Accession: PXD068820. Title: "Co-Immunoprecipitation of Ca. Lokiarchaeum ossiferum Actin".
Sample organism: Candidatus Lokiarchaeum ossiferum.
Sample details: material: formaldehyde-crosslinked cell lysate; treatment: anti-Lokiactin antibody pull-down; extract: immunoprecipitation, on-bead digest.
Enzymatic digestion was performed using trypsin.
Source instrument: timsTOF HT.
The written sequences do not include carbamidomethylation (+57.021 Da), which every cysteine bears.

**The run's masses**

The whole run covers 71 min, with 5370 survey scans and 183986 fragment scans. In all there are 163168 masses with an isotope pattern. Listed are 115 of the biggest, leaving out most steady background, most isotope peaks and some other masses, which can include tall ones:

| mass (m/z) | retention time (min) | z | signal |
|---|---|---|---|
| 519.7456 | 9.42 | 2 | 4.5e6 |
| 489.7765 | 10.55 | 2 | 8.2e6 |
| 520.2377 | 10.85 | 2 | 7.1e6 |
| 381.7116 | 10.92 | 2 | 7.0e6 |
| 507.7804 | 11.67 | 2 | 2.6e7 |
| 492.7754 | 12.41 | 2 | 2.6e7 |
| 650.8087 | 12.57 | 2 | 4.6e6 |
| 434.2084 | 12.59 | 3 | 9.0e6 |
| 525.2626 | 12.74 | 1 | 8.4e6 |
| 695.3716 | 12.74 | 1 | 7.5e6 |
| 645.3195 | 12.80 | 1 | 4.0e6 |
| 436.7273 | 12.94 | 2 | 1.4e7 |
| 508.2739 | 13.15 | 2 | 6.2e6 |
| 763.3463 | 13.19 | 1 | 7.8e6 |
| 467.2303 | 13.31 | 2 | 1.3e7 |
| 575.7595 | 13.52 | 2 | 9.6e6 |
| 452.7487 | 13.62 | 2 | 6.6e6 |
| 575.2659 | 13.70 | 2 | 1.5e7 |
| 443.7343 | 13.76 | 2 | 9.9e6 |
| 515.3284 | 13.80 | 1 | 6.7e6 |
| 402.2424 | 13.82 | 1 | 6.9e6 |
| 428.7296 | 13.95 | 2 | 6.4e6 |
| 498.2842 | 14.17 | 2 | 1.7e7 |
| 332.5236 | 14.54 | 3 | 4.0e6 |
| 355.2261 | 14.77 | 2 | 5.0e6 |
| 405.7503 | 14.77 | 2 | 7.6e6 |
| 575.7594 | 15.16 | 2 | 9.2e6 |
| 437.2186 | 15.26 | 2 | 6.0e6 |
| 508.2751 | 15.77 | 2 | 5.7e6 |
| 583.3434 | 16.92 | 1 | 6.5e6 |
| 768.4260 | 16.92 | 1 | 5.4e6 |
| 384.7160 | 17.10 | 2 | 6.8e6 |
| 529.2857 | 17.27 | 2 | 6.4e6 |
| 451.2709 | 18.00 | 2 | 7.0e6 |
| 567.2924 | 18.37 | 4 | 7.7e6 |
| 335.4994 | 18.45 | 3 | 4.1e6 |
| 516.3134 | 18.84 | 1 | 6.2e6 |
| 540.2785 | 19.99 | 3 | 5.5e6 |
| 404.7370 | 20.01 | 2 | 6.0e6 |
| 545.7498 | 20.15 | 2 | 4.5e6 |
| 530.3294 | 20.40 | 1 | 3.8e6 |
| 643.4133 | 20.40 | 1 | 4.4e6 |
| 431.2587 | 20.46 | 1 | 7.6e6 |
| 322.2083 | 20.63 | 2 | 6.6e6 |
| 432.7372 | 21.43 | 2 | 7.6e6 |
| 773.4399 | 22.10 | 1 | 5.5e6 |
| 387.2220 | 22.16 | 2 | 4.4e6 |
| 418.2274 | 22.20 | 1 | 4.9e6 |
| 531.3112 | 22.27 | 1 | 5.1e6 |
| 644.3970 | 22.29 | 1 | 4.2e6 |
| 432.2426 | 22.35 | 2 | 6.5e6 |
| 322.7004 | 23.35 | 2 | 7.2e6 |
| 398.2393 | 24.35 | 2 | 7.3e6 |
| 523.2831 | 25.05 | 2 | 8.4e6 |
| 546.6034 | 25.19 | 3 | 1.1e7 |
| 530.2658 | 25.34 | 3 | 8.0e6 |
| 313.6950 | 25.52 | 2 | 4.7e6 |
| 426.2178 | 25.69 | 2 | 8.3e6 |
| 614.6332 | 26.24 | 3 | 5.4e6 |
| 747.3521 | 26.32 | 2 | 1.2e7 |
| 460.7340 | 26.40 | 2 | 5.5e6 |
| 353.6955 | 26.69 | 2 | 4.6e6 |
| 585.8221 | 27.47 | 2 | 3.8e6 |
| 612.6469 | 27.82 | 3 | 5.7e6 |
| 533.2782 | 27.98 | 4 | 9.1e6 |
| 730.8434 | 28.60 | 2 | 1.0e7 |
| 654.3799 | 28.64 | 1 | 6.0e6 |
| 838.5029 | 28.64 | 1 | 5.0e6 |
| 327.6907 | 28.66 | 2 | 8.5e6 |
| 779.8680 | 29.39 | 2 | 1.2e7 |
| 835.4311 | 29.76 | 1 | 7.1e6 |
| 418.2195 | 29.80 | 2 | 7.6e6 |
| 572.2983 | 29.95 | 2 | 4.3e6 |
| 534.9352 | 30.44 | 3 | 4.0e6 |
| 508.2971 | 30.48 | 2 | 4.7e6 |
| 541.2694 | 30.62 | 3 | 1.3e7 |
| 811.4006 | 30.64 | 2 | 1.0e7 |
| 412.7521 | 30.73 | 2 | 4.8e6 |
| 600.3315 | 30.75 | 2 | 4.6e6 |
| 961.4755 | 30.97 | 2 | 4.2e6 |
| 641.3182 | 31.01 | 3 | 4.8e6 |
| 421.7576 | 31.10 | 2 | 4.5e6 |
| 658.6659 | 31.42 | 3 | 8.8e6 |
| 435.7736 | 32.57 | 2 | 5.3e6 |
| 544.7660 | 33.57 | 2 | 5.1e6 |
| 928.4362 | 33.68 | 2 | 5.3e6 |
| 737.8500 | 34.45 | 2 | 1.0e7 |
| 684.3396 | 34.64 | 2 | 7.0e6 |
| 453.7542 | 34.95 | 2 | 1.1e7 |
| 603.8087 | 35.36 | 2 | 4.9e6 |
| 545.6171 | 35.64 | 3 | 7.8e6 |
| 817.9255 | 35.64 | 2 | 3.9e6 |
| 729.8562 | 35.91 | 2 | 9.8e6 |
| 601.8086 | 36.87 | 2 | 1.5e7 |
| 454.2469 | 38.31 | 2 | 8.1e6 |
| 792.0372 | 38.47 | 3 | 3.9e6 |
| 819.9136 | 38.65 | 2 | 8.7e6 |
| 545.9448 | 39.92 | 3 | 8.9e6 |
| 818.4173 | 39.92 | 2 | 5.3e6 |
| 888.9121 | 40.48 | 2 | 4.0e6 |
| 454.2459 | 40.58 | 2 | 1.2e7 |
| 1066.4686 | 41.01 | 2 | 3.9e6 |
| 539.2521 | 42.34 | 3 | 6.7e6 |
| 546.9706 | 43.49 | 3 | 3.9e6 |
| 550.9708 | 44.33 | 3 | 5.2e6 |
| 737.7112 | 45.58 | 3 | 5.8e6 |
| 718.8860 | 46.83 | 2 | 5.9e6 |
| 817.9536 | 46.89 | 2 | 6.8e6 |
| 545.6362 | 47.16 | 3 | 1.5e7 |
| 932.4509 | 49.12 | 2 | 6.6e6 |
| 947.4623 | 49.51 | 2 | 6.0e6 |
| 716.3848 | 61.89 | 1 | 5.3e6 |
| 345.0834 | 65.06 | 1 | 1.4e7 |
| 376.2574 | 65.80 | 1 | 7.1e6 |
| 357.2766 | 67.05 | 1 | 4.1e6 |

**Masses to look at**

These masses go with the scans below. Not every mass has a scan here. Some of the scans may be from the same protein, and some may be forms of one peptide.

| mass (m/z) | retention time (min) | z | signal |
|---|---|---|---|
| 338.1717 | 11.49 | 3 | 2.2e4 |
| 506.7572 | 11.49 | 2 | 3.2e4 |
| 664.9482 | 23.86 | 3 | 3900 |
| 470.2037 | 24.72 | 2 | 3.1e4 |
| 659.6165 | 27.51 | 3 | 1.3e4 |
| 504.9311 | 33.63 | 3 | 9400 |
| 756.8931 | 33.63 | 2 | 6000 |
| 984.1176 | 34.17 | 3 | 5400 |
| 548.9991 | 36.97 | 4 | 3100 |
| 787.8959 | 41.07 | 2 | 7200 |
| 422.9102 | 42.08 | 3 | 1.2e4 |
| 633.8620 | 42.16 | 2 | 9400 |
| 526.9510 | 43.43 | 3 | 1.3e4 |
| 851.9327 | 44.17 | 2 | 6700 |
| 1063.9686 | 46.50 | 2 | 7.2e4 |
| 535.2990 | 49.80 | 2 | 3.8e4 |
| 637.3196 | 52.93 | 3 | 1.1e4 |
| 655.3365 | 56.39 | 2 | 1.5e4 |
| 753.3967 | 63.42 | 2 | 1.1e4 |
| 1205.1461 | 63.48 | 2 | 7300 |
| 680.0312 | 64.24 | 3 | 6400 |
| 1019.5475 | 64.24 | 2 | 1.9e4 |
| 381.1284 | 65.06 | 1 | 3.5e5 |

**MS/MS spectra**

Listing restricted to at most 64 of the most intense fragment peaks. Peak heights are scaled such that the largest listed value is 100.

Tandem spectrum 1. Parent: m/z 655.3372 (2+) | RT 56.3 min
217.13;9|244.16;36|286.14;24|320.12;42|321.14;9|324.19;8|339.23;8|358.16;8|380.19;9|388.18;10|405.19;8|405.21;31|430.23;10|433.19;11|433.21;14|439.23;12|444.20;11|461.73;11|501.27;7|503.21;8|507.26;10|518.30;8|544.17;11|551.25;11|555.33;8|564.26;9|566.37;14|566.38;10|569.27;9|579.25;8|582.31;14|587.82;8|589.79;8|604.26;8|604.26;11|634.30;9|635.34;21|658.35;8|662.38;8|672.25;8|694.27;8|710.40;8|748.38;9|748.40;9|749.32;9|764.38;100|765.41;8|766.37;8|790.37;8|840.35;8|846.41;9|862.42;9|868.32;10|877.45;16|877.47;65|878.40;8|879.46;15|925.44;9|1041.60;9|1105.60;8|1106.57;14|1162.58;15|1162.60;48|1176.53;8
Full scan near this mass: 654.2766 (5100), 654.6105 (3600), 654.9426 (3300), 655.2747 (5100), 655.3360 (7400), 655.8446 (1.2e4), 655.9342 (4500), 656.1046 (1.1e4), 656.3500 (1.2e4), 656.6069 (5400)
Rank 1: FGDLIEDYLPK - firm
Matched peaks: y2 244.16; int(GDL) 286.14; b3 320.12; a4 405.21; y7-H2O^2 430.23; b4 433.21; y7^2 439.23; y5 635.34; y6 764.38; b7 790.37; y7 877.47; y10 1162.60

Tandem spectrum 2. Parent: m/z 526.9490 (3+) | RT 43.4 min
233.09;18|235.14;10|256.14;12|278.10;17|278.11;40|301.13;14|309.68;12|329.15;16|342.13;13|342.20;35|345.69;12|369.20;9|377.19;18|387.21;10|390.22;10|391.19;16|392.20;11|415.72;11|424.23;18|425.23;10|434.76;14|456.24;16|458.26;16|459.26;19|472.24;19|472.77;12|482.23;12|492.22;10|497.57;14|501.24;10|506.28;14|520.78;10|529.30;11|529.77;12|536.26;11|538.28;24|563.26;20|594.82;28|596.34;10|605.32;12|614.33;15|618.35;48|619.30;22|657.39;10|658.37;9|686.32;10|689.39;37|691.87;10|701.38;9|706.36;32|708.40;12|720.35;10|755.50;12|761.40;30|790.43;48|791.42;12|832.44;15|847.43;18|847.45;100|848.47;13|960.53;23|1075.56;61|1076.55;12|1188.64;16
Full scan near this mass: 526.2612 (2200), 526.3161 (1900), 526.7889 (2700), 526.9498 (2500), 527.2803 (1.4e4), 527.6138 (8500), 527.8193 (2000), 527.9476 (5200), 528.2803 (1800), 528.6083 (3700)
Rank 1: YNIIDIGTAEVDKK - firm
Matched peaks: b2 278.11; y5^2 309.68; int(IID) 342.20; y7-NH3^2 387.21; b3 391.19; y8^2 424.23; int(EVDK) 472.24; y10-NH3^2 529.77; y10^2 538.28; y11^2 594.82; y5 618.35; b5 619.30; y6 689.39; y13^2 708.40; y7 790.43; y8 847.45; y9 960.53; y10 1075.56; y11 1188.64

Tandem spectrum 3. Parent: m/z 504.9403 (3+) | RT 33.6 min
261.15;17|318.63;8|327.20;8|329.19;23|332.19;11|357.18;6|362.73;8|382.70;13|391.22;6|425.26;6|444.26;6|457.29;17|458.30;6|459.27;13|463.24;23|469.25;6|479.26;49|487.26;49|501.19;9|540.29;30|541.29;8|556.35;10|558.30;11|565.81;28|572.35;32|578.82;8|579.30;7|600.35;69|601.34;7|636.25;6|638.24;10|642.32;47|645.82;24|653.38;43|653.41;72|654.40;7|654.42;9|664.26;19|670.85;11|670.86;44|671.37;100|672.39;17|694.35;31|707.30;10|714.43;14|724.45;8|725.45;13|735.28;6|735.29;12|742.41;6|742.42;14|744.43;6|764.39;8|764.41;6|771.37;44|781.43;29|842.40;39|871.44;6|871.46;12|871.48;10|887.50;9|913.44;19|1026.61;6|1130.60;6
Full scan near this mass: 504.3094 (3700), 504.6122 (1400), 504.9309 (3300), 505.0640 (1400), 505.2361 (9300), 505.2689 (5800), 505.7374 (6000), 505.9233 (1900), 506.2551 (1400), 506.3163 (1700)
Rank 1: ARTGTIAAEYFANK - good
Matched peaks: y2 261.15; b3 329.19; y3 332.19; a5 459.27; b5-H2O 469.25; y4 479.26; b5 487.26; a6 572.35; b6 600.35; y5 642.32; b7-H2O 653.38; b8 742.42; y6 771.37; y7 842.40; b9 871.46; y8 913.44
Another precursor seems to contribute: DLQIDLHR [z=2] - b3 357.18; y3 425.26; y4 540.29; y6 781.43

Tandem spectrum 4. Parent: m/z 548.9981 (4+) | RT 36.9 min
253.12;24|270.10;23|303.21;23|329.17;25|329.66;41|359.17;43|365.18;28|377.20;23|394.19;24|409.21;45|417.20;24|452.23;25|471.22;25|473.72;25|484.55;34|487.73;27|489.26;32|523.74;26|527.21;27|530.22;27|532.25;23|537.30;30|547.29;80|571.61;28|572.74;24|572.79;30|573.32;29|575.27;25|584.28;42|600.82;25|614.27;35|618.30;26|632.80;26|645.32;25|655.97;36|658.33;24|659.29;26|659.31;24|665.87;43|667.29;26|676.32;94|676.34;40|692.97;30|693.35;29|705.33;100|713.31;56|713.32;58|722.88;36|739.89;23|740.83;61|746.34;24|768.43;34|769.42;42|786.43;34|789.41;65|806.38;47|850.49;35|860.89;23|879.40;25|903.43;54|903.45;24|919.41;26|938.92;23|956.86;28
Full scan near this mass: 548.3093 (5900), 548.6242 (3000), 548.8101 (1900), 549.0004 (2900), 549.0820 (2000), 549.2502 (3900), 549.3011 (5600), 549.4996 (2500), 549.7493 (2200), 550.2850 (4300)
Rank 1: VEAHFEFNADEDIEEDRK - good
Matched peaks: y2 303.21; y5-H2O^2 329.66; int(EEDR) 530.22; y4 547.29; b5 584.28; y5-NH3 659.31; y11^2 667.29; y5 676.32; b6 713.32; y12^2 740.83; y6 789.41; y15-NH3^2 938.92

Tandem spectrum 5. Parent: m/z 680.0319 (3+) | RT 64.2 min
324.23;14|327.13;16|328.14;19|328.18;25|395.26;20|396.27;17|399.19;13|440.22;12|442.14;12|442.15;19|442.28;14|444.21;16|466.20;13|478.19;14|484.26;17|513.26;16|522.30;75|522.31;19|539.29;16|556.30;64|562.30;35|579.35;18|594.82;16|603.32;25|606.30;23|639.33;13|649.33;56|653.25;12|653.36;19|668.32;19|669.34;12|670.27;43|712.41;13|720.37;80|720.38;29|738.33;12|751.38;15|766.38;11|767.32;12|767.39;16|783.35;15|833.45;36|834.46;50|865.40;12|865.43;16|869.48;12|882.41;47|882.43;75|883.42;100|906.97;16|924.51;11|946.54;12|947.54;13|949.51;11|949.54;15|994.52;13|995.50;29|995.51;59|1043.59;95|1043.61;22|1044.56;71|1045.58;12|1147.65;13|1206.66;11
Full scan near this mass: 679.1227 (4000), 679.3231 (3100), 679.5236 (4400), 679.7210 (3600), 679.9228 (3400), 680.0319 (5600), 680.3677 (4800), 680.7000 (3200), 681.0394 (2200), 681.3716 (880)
Rank 1: VIDIDPNDIPLIASGATWK - firm
Matched peaks: int(IPL) 324.23; int(DPN) 327.13; b3 328.18; int(DPND) 442.15; y10^2 522.30; b5 556.30; y5 562.30; y6 649.33; b6 653.36; y7 720.37; b7 767.39; y8 833.45; b8-NH3 865.40; b8 882.43; y9 946.54; y9+i 947.54; b9 995.50; y10 1043.59

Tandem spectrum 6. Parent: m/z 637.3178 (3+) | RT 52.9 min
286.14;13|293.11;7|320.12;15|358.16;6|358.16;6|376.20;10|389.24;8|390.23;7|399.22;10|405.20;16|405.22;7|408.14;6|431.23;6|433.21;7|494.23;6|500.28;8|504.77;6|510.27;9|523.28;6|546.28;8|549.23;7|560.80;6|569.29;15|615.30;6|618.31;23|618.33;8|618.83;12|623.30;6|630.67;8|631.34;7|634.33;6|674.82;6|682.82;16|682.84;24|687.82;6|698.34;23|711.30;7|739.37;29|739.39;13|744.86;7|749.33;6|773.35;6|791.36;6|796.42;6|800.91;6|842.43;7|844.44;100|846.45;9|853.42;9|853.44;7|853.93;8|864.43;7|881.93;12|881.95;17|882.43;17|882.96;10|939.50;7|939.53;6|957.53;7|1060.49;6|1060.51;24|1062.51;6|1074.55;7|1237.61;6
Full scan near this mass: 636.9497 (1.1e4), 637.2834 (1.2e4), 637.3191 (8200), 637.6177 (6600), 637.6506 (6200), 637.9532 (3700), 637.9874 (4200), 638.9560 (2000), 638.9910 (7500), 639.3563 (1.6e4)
Compared with scan 1, this peptide measures about 600.27 Da heavier. Recurring here: scan 1's b3 and b4. Shifted by that mass, divided by the ion's charge: that scan's y2 to 844.44 (y7 here), y7^2 to 739.37 (y12^2 here).
Rank 1: FGDLIEDYLPKDDIEK - firm
Matched peaks: b3 320.12; int(IED) 358.16; y3 389.24; a4 405.22; b4 433.21; y9^2 560.80; y14^3 569.29; y10^2 618.31; y11^2 682.84; int(PKDDIE) 698.34; y12^2 739.37; y7 844.44; y14^2 853.44; y15^2 881.95; b15^2 882.43; y8-H2O 939.53; y8 957.53

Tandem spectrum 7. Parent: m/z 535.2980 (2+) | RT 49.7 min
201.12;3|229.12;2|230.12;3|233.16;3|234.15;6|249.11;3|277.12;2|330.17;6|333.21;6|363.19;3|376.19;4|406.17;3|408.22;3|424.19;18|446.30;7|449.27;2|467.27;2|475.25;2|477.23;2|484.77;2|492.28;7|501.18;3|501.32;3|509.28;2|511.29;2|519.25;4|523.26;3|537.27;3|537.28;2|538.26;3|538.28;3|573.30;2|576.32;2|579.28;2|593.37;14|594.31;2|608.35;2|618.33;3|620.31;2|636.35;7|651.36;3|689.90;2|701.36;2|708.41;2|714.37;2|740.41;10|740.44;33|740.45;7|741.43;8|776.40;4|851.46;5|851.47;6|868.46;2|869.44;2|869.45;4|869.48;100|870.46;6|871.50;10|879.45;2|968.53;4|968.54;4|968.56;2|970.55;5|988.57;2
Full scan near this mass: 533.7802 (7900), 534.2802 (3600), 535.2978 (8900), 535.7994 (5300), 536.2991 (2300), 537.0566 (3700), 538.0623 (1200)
Rank 1: TVEFFLVSK - firm
Matched peaks: b2 201.12; y2 234.15; int(EF) 277.12; b3 330.17; y3 333.21; int(EFF) 424.19; y4 446.30; b4 477.23; y8^2 484.77; int(VEFF) 523.26; int(EFFL) 537.27; y5 593.37; y6 740.44; y7-H2O 851.47; y7 869.48; y8 968.54

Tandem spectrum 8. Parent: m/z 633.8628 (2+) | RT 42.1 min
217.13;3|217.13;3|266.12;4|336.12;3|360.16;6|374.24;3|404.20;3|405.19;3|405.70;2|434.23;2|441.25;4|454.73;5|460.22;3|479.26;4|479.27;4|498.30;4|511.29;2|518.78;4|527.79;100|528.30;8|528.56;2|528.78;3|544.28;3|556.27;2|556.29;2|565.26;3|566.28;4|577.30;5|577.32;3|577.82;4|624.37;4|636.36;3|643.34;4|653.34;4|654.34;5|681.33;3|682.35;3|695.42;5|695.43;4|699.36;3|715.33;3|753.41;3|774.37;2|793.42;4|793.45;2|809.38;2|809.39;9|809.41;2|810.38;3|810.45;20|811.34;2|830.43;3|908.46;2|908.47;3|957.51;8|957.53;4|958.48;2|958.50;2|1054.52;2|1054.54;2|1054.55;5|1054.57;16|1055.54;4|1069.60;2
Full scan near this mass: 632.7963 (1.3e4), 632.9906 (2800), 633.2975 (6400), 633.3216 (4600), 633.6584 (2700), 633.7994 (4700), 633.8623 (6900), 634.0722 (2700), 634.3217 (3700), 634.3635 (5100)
Rank 1: IVPFDALHQVK - firm
Matched peaks: int(PFD) 360.16; y3 374.24; y8^2 479.26; y9-H2O^2 518.78; y9^2 527.79; int(PFDAL) 544.28; y10^2 577.32; b6 643.34; int(PFDALH) 681.33; y6 695.42; y7-NH3 793.42; y7 810.45; y8 957.51; y9 1054.57

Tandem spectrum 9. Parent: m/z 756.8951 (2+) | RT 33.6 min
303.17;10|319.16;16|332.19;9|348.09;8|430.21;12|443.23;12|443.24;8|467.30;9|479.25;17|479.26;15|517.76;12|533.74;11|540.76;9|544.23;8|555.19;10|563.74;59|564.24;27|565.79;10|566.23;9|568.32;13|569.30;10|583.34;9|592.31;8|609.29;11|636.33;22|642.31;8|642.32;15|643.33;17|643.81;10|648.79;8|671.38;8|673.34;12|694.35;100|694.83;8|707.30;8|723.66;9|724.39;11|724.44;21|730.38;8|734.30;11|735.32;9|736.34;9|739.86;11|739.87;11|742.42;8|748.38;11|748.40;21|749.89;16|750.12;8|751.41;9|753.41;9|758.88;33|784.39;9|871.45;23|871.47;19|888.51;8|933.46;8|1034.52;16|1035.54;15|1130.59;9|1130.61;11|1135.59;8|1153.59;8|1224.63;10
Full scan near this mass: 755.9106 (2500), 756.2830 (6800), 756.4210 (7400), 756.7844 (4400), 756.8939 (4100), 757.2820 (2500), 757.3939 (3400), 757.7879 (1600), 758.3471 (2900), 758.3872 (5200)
Same neutral mass as scan 3, at another charge and at about the same time. Shared peaks include that scan's b8, b9, y3, y4 and y5.
Rank 1: ARTGTIAAEYFANK - good
Matched peaks: y3 332.19; y4 479.26; b10^2 517.76; y5 642.32; y12^2 643.33; b7 671.38; b8 742.42; p-NH3^2 748.38; b9 871.47; b10 1034.52

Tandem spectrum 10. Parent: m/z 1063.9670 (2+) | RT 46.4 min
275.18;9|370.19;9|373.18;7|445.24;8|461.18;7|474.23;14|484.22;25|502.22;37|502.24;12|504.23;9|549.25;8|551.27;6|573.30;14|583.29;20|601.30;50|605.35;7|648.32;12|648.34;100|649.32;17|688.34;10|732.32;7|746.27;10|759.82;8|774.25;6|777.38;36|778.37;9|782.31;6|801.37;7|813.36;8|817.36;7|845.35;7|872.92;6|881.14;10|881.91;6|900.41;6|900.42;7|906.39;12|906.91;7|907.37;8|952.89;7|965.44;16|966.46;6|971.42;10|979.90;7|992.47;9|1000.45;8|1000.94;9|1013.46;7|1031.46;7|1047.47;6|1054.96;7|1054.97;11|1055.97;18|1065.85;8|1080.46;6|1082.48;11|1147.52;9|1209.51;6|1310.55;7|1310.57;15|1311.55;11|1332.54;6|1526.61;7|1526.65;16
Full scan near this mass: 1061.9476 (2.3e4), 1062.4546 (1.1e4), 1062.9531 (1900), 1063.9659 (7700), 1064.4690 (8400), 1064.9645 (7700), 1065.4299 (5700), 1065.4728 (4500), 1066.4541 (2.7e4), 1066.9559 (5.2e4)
Rank 1: SVEWVSETEDGMEPEFQK - firm
Matched peaks: y2 275.18; a4 474.23; b4-H2O 484.22; b4 502.22; y4 551.27; a5 573.30; b5-H2O 583.29; b5 601.30; y5 648.34; b6 688.34; y6 777.38; y14^2 813.36; b7 817.36; b8-H2O 900.41; y15^2 906.39; y8 965.44; b9 1047.47; p-H2O^2 1054.96; y9 1080.46; y10 1209.51; y11 1310.55; y11+i 1311.55; b12-H2O 1332.54; y13 1526.65

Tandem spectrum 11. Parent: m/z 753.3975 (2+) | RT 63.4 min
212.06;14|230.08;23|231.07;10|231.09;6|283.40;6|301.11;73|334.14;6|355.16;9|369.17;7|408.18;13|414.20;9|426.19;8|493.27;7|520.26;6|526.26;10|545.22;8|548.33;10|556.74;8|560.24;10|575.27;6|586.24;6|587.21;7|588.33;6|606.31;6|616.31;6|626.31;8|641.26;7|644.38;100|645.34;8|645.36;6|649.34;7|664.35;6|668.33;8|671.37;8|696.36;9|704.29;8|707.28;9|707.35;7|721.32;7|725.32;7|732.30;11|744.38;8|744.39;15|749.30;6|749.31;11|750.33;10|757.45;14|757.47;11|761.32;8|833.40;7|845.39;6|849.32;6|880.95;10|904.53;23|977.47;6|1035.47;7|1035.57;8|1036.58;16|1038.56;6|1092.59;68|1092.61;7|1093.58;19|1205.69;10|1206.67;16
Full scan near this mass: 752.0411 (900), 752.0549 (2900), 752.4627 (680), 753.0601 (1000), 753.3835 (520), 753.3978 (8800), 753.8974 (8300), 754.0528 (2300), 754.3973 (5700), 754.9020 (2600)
Rank 1: DNAIGMFIPGMVIK - firm
Matched peaks: b2-H2O 212.06; b2 230.08; b3 301.11; b4 414.20; y6 644.38; b7-NH3 732.30; p-H2O^2 744.39; b8-NH3 845.39; y8 904.53; y9 1035.57; y10 1092.59

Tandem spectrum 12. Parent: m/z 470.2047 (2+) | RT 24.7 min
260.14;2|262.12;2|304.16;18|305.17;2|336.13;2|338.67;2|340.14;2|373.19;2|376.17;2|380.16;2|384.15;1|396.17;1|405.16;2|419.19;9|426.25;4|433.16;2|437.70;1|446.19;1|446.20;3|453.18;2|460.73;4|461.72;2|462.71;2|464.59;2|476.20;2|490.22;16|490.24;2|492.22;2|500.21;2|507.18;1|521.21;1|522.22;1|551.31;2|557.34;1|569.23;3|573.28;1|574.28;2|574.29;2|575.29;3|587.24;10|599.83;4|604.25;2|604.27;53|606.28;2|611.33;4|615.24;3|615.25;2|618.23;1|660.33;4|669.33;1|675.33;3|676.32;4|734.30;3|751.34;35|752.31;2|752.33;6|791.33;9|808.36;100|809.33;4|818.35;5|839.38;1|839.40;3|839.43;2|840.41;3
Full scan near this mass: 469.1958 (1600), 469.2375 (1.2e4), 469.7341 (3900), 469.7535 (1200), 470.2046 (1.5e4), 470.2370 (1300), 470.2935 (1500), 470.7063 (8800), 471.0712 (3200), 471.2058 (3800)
Rank 1: MGFNADER - firm
Matched peaks: int(FN) 262.12; y2 304.16; b3 336.13; y6^2 376.17; y7-NH3^2 396.17; y3 419.19; b4-NH3 433.16; y4 490.22; b5 521.21; y5-NH3 587.24; y5 604.27; b6-H2O 618.23; y6-NH3 734.30; y6 751.34; y7-NH3 791.33; y7 808.36

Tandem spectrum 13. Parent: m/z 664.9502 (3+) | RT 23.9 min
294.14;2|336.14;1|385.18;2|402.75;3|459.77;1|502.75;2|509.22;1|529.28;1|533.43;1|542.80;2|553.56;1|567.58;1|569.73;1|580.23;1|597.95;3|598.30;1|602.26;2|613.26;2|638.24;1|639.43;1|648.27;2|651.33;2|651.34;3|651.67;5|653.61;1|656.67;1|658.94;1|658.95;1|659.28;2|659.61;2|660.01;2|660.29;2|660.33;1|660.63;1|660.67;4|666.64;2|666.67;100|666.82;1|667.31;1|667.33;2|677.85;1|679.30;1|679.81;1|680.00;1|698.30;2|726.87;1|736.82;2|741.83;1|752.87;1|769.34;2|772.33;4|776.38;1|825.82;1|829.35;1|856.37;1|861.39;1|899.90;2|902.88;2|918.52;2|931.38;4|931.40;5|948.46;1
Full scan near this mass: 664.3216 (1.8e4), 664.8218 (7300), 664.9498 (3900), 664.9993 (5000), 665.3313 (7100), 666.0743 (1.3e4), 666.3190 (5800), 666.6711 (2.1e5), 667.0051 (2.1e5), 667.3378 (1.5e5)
Rank 1: MGFNADERSESATSESM[Oxidation]K - good
Matched peaks: b3 336.14; y7^2 385.18; y5-NH3 580.23; y16^3 602.26; b12^2 648.27; p-H2O^3 658.95; p-NH3^3 659.28; y12^2 679.30; y6 698.30; y13^2 736.82; y7 769.34; y14^2 772.33; y15^2 829.35; y8 856.37; y16^2 902.88; y17^2 931.40

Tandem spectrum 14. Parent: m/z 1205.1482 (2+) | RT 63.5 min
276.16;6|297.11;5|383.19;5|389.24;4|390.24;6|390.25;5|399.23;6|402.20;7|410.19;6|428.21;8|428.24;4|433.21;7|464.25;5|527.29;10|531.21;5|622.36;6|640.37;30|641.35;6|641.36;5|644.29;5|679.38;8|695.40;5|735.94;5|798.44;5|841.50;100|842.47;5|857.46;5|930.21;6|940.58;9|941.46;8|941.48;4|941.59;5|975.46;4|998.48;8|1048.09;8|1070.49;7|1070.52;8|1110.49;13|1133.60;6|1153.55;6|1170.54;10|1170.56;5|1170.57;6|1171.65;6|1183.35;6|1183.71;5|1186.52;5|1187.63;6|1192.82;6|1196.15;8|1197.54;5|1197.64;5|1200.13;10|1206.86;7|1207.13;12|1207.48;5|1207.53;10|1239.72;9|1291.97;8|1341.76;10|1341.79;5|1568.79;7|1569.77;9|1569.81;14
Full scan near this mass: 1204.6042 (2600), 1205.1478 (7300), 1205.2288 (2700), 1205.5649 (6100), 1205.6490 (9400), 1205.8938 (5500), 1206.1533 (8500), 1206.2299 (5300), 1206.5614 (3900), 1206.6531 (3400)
Rank 1: EGQIVLGEDGATGELVPLEIIEK - firm
Matched peaks: y2 276.16; b3-H2O 297.11; y3 389.24; b4 428.21; b5 527.29; b6-H2O 622.36; b6 640.37; b7-H2O 679.38; int(PLEIIE) 695.40; y7 841.50; y8 940.58; b9 941.46; b10 998.48; y20^2 1048.09; b12-NH3 1153.55; b12 1170.57; p-H2O^2 1196.15; y11 1239.72; b16 1568.79

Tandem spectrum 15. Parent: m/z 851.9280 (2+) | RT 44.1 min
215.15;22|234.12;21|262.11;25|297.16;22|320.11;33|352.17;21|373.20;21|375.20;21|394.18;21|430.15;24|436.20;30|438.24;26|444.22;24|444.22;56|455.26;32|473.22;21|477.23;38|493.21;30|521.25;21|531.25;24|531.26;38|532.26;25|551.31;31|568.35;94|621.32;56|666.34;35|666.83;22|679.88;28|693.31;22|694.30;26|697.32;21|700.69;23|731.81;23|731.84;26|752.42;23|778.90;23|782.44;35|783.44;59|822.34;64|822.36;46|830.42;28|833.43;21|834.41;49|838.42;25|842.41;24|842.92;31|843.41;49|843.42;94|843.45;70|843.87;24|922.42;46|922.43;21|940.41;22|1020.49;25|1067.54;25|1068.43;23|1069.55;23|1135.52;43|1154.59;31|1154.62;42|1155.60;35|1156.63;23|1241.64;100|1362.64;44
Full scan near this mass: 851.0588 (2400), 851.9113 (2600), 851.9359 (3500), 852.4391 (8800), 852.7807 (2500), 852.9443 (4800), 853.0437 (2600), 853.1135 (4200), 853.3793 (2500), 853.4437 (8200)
Rank 1: QLVNLDVVESESQDK - firm
Matched peaks: b4-NH3 438.24; b4 455.26; y4 477.23; b5-NH3 551.31; b5 568.35; b6-NH3 666.34; y6 693.31; y14-H2O^2 778.90; b7 782.44; y7 822.36; p-H2O^2 842.92; p-NH3^2 843.42; y9 1020.49; y10 1135.52; y12 1362.64

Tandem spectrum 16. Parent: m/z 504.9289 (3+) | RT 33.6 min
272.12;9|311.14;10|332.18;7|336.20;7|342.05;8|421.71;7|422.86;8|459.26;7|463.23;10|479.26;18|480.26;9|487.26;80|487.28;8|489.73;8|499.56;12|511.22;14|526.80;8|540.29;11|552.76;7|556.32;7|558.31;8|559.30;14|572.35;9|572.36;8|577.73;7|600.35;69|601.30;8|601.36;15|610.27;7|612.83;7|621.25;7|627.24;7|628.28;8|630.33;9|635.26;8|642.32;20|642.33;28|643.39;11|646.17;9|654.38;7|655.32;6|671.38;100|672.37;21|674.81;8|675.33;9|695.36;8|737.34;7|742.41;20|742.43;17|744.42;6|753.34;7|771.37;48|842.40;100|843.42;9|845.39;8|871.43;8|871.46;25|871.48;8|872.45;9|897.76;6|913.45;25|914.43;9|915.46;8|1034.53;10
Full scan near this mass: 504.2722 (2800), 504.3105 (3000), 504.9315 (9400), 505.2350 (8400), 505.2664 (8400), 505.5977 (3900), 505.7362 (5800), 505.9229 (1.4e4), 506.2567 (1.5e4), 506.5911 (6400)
Same neutral mass as scan 9, in a different charge state and at about the same time. The peaks in common include scan 9's b7, b8, b9, b10, y4 and y5.
Rank 1: ARTGTIAAEYFANK - good
Matched peaks: int(YF) 311.14; b7^2 336.20; y7^2 421.71; y4 479.26; b5 487.26; int(AEYF) 511.22; a6 572.35; b6 600.35; y5 642.32; a7 643.39; b7 671.38; b13-NH3^2 675.33; b8 742.43; y6 771.37; y7 842.40; b9 871.46; y8 913.45; b10 1034.53

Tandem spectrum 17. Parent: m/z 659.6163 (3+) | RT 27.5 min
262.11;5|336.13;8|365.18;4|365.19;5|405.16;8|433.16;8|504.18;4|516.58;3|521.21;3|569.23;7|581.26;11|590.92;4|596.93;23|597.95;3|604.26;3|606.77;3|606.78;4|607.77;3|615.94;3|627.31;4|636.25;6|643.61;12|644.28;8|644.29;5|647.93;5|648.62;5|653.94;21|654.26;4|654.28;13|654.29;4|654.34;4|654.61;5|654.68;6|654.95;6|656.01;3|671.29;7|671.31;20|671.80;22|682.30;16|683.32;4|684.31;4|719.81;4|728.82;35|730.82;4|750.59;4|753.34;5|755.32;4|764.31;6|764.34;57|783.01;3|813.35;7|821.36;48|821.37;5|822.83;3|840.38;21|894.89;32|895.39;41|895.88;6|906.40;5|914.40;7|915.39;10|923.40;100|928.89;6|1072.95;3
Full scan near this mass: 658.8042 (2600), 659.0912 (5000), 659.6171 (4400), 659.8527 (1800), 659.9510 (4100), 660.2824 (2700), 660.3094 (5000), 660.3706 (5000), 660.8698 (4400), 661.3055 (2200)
Relative to scan 13, this peptide measures about 16.00 Da lighter. The peaks in common include scan 13's b3. Shifted by that mass, divided by the ion's charge: that scan's y6 to 682.30, y7 to 753.34, y8 to 840.38, y12^2 to 671.31, y13^2 to 728.82.
Rank 1: MGFNADERSESATSESMK - firm
Matched peaks: b3 336.13; y3 365.19; b4-NH3 433.16; b5-NH3 504.18; b10^2 569.23; y5 581.26; y16^3 596.93; y11^2 606.78; y17^3 615.94; b6 636.25; p-NH3^3 653.94; y12^2 671.31; y6 682.30; y13-H2O^2 719.81; y13^2 728.82; y7 753.34; y14-H2O^2 755.32; y14^2 764.34; y15^2 821.36; y8 840.38; y16^2 894.89; y16^2+i 895.39; y17-H2O^2 914.40; y17^2 923.40

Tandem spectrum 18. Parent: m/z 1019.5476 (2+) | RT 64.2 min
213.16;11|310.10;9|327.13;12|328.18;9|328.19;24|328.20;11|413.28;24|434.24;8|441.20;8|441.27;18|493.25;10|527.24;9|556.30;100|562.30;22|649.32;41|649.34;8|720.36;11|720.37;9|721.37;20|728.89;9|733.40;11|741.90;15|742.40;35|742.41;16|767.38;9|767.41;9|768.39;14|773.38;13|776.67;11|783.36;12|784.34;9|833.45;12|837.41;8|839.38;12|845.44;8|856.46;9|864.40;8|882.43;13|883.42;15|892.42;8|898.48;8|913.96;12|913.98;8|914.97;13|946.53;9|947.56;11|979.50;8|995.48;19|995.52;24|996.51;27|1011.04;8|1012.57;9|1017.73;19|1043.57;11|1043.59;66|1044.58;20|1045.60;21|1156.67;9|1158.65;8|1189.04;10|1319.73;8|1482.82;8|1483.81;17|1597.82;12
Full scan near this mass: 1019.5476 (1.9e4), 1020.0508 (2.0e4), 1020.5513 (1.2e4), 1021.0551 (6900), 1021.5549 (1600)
Same neutral mass as scan 5, in a different charge state and at about the same time. Shared peaks include that scan's b8, b9, y5, y6, y7, y8, y9 and y10.
Rank 1: VIDIDPNDIPLIASGATWK - firm
Matched peaks: b2 213.16; int(DPN) 327.13; b3 328.19; a4 413.28; y3 434.24; int(DIDP) 441.20; b4 441.27; b5 556.30; y5 562.30; y6 649.32; y7 720.37; y14^2 741.90; b7 767.38; y8 833.45; b8-H2O 864.40; b8 882.43; y9 946.53; b9 995.52; p-NH3^2 1011.04; y10 1043.59; y11 1156.67; y14 1482.82; y15 1597.82

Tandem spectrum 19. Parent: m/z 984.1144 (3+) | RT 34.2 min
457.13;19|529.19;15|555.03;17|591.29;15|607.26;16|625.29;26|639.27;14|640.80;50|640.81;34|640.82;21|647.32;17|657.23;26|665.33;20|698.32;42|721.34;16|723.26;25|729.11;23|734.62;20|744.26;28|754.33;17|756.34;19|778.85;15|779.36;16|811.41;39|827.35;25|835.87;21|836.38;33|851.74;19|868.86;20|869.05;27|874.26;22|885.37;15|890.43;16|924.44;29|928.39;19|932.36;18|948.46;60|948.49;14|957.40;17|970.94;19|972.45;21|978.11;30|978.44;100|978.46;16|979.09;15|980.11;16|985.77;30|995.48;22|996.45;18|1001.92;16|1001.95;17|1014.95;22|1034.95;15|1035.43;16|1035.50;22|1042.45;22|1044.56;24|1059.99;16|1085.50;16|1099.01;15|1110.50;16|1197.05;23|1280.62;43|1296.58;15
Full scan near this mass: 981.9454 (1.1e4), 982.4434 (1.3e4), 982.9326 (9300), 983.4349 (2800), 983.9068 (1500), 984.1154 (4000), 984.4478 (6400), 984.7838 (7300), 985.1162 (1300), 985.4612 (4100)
Rank 1: SRSSQTSTISYQDNDPSTAGIETYDAR - good
Matched peaks: y5 625.29; y12^2 640.81; b6 647.32; y13^2 698.32; b13^2 721.34; y6 754.33; b15-NH3^2 827.35; b15^2 835.87; y8 924.44; b9 948.46; p-H2O^3 978.11; b18^2 978.44; y9 995.48; y18^2 1001.95; b10 1035.50; b20^2 1042.45; b21^2 1099.01; y12 1280.62

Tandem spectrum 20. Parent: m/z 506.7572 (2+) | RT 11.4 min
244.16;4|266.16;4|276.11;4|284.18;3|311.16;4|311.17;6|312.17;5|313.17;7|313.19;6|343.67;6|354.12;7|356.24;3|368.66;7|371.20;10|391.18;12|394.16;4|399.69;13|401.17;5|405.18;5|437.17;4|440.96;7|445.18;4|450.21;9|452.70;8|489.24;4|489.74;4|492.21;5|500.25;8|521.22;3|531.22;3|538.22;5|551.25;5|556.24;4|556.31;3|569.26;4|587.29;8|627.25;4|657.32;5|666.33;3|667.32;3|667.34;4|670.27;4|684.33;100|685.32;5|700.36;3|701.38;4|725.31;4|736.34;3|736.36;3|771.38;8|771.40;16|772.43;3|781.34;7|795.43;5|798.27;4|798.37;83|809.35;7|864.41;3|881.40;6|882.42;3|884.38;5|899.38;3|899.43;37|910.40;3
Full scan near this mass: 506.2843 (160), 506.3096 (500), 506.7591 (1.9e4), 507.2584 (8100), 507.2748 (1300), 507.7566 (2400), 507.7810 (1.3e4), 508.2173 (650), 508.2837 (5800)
Rank 1: ITNPSESHK - firm
Matched peaks: b3-H2O 311.17; y3 371.20; y7-NH3^2 391.18; y7^2 399.69; int(PSES) 401.17; y8^2 450.21; y4 500.25; y5 587.29; y6-H2O 666.33; y6 684.33; y7-NH3 781.34; y7 798.37; y8-H2O 881.40; y8 899.43

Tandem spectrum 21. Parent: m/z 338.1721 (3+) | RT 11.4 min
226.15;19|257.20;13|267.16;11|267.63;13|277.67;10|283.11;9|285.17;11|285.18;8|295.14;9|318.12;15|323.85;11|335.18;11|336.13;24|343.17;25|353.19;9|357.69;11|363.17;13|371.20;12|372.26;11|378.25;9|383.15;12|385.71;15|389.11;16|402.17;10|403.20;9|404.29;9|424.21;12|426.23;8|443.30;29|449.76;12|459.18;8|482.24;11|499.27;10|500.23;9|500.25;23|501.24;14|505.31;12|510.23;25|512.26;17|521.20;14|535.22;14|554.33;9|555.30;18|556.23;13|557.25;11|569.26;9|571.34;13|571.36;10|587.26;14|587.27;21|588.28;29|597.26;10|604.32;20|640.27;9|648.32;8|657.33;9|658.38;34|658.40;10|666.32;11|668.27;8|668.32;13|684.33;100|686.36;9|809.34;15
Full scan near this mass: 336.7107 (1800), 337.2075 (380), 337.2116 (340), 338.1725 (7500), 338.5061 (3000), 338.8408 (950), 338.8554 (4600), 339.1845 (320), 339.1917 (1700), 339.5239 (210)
The same neutral mass as scan 20, at another charge and at about the same time. Recurring here: scan 20's y3, y4, y5 and y6.
Rank 1: ITNPSESHK - firm
Matched peaks: y3-H2O 353.19; y3 371.20; b4 426.23; y4-H2O 482.24; y4 500.25; y5-H2O 569.26; y5 587.27; y6-H2O 666.32; y6 684.33

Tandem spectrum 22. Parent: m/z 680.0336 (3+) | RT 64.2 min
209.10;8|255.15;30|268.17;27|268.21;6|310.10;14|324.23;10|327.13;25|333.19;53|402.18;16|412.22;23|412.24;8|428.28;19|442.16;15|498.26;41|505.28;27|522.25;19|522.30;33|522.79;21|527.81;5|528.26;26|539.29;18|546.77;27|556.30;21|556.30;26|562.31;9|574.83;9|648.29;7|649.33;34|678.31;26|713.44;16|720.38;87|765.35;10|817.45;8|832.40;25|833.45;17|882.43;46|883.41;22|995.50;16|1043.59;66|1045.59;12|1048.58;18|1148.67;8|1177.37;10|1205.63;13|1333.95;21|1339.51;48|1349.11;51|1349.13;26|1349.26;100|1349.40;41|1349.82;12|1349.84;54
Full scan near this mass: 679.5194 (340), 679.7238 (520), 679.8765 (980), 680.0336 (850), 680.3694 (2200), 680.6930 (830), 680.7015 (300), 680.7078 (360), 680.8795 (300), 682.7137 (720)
The same neutral mass as scan 18, at another charge and at about the same time. The peaks in common include that scan's b5, b8, b9, y5, y6, y7, y8 and y10.
Rank 1: VIDIDPNDIPLIASGATWK - firm
Matched peaks: int(IPL) 324.23; int(DPN) 327.13; y2 333.19; y4 505.28; y10^2 522.30; b5 556.30; y5 562.31; y6 649.33; y7 720.38; y8 833.45; b8 882.43; b9 995.50; y10 1043.59; b11 1205.63

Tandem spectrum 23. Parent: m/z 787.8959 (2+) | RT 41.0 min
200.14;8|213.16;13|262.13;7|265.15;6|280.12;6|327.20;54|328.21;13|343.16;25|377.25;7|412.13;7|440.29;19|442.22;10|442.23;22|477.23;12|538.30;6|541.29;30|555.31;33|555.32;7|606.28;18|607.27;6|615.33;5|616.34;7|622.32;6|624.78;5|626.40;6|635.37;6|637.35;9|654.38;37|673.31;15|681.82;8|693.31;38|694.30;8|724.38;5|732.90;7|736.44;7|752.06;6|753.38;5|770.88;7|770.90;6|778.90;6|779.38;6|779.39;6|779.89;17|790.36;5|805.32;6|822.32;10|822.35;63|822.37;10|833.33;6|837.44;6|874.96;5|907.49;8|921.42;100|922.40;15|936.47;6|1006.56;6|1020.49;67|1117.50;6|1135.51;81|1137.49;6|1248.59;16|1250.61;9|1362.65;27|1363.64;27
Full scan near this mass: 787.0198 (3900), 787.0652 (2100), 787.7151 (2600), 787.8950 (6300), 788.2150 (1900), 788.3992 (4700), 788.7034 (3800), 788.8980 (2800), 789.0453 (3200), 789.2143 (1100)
Compared with scan 15, this peptide measures about 128.06 Da lighter. Shared peaks include that scan's y4, y6, y7, y9, y10 and y12. Moved by the same mass: scan 15's b4 to 327.20 (b3 here), b5 to 440.29 (b4 here), b7 to 654.38 (b6 here).
Rank 1: LVNLDVVESESQDK - firm
Matched peaks: b2 213.16; y2 262.13; b3 327.20; int(NLD) 343.16; b4 440.29; int(VNLD) 442.23; y4 477.23; b5-NH3 538.30; b5 555.31; y5 606.28; b6-NH3 637.35; b6 654.38; y12-NH3^2 673.31; y12^2 681.82; y6 693.31; b7-NH3 736.44; p-H2O^2 778.90; p-NH3^2 779.39; y7-NH3 805.32; y7 822.35; y8 921.42; y9 1020.49; y10-H2O 1117.50; y10 1135.51; y11 1248.59; y12 1362.65

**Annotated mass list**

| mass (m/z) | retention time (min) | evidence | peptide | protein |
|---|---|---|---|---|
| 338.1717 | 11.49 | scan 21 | ITNPSESHK | DUF11 domain-containing protein (A0ABY6HWE5) |
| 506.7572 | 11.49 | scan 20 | ITNPSESHK | DUF11 domain-containing protein (A0ABY6HWE5) |
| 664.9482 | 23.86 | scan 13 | MGFNADERSESATSESM[Oxidation]K | DUF11 domain-containing protein (A0ABY6HWE5) |
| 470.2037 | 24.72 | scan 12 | MGFNADER | DUF11 domain-containing protein (A0ABY6HWE5) |
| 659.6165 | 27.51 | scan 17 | MGFNADERSESATSESMK | DUF11 domain-containing protein (A0ABY6HWE5) |
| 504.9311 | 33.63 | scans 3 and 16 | ARTGTIAAEYFANK | DUF11 domain-containing protein (A0ABY6HWE5) |
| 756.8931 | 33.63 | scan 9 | ARTGTIAAEYFANK | DUF11 domain-containing protein (A0ABY6HWE5) |
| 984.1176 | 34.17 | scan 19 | SRSSQTSTISYQDNDPSTAGIETYDAR | DUF11 domain-containing protein (A0ABY6HWE5) |
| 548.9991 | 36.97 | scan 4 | VEAHFEFNADEDIEEDRK | DUF11 domain-containing protein (A0ABY6HWE5) |
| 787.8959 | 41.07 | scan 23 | LVNLDVVESESQDK | DUF11 domain-containing protein (A0ABY6HWE5) |
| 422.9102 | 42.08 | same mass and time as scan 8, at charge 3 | IVPFDALHQVK | DUF11 domain-containing protein (A0ABY6HWE5) |
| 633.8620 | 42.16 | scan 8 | IVPFDALHQVK | DUF11 domain-containing protein (A0ABY6HWE5) |
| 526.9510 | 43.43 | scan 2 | YNIIDIGTAEVDKK | DUF11 domain-containing protein (A0ABY6HWE5) |
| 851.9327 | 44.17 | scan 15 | QLVNLDVVESESQDK | DUF11 domain-containing protein (A0ABY6HWE5) |
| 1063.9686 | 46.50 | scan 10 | SVEWVSETEDGMEPEFQK | DUF11 domain-containing protein (A0ABY6HWE5) |
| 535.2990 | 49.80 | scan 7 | TVEFFLVSK | DUF11 domain-containing protein (A0ABY6HWE5) |
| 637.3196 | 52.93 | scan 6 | FGDLIEDYLPKDDIEK | DUF11 domain-containing protein (A0ABY6HWE5) |
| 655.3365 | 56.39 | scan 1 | FGDLIEDYLPK | DUF11 domain-containing protein (A0ABY6HWE5) |
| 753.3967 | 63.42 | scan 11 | DNAIGMFIPGMVIK | DUF11 domain-containing protein (A0ABY6HWE5) |
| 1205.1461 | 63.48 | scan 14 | EGQIVLGEDGATGELVPLEIIEK | DUF11 domain-containing protein (A0ABY6HWE5) |
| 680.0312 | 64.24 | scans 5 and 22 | VIDIDPNDIPLIASGATWK | DUF11 domain-containing protein (A0ABY6HWE5) |
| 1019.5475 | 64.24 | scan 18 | VIDIDPNDIPLIASGATWK | DUF11 domain-containing protein (A0ABY6HWE5) |
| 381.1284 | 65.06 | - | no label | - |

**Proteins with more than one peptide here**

- Scans 1, 2, 3, 4, 5, 6, 7, 8, 9, 10, 11, 12, 13, 14, 15, 16, 17, 18, 19, 20, 21, 22 and 23: 17 peptides of DUF11 domain-containing protein (NEF87_004105, A0ABY6HWE5). These scans cover residues 5-18, 35-50, 89-133, 138-178, 185-193, 343-356, 403-463, 500-510 and 601-614 of its 764 residues.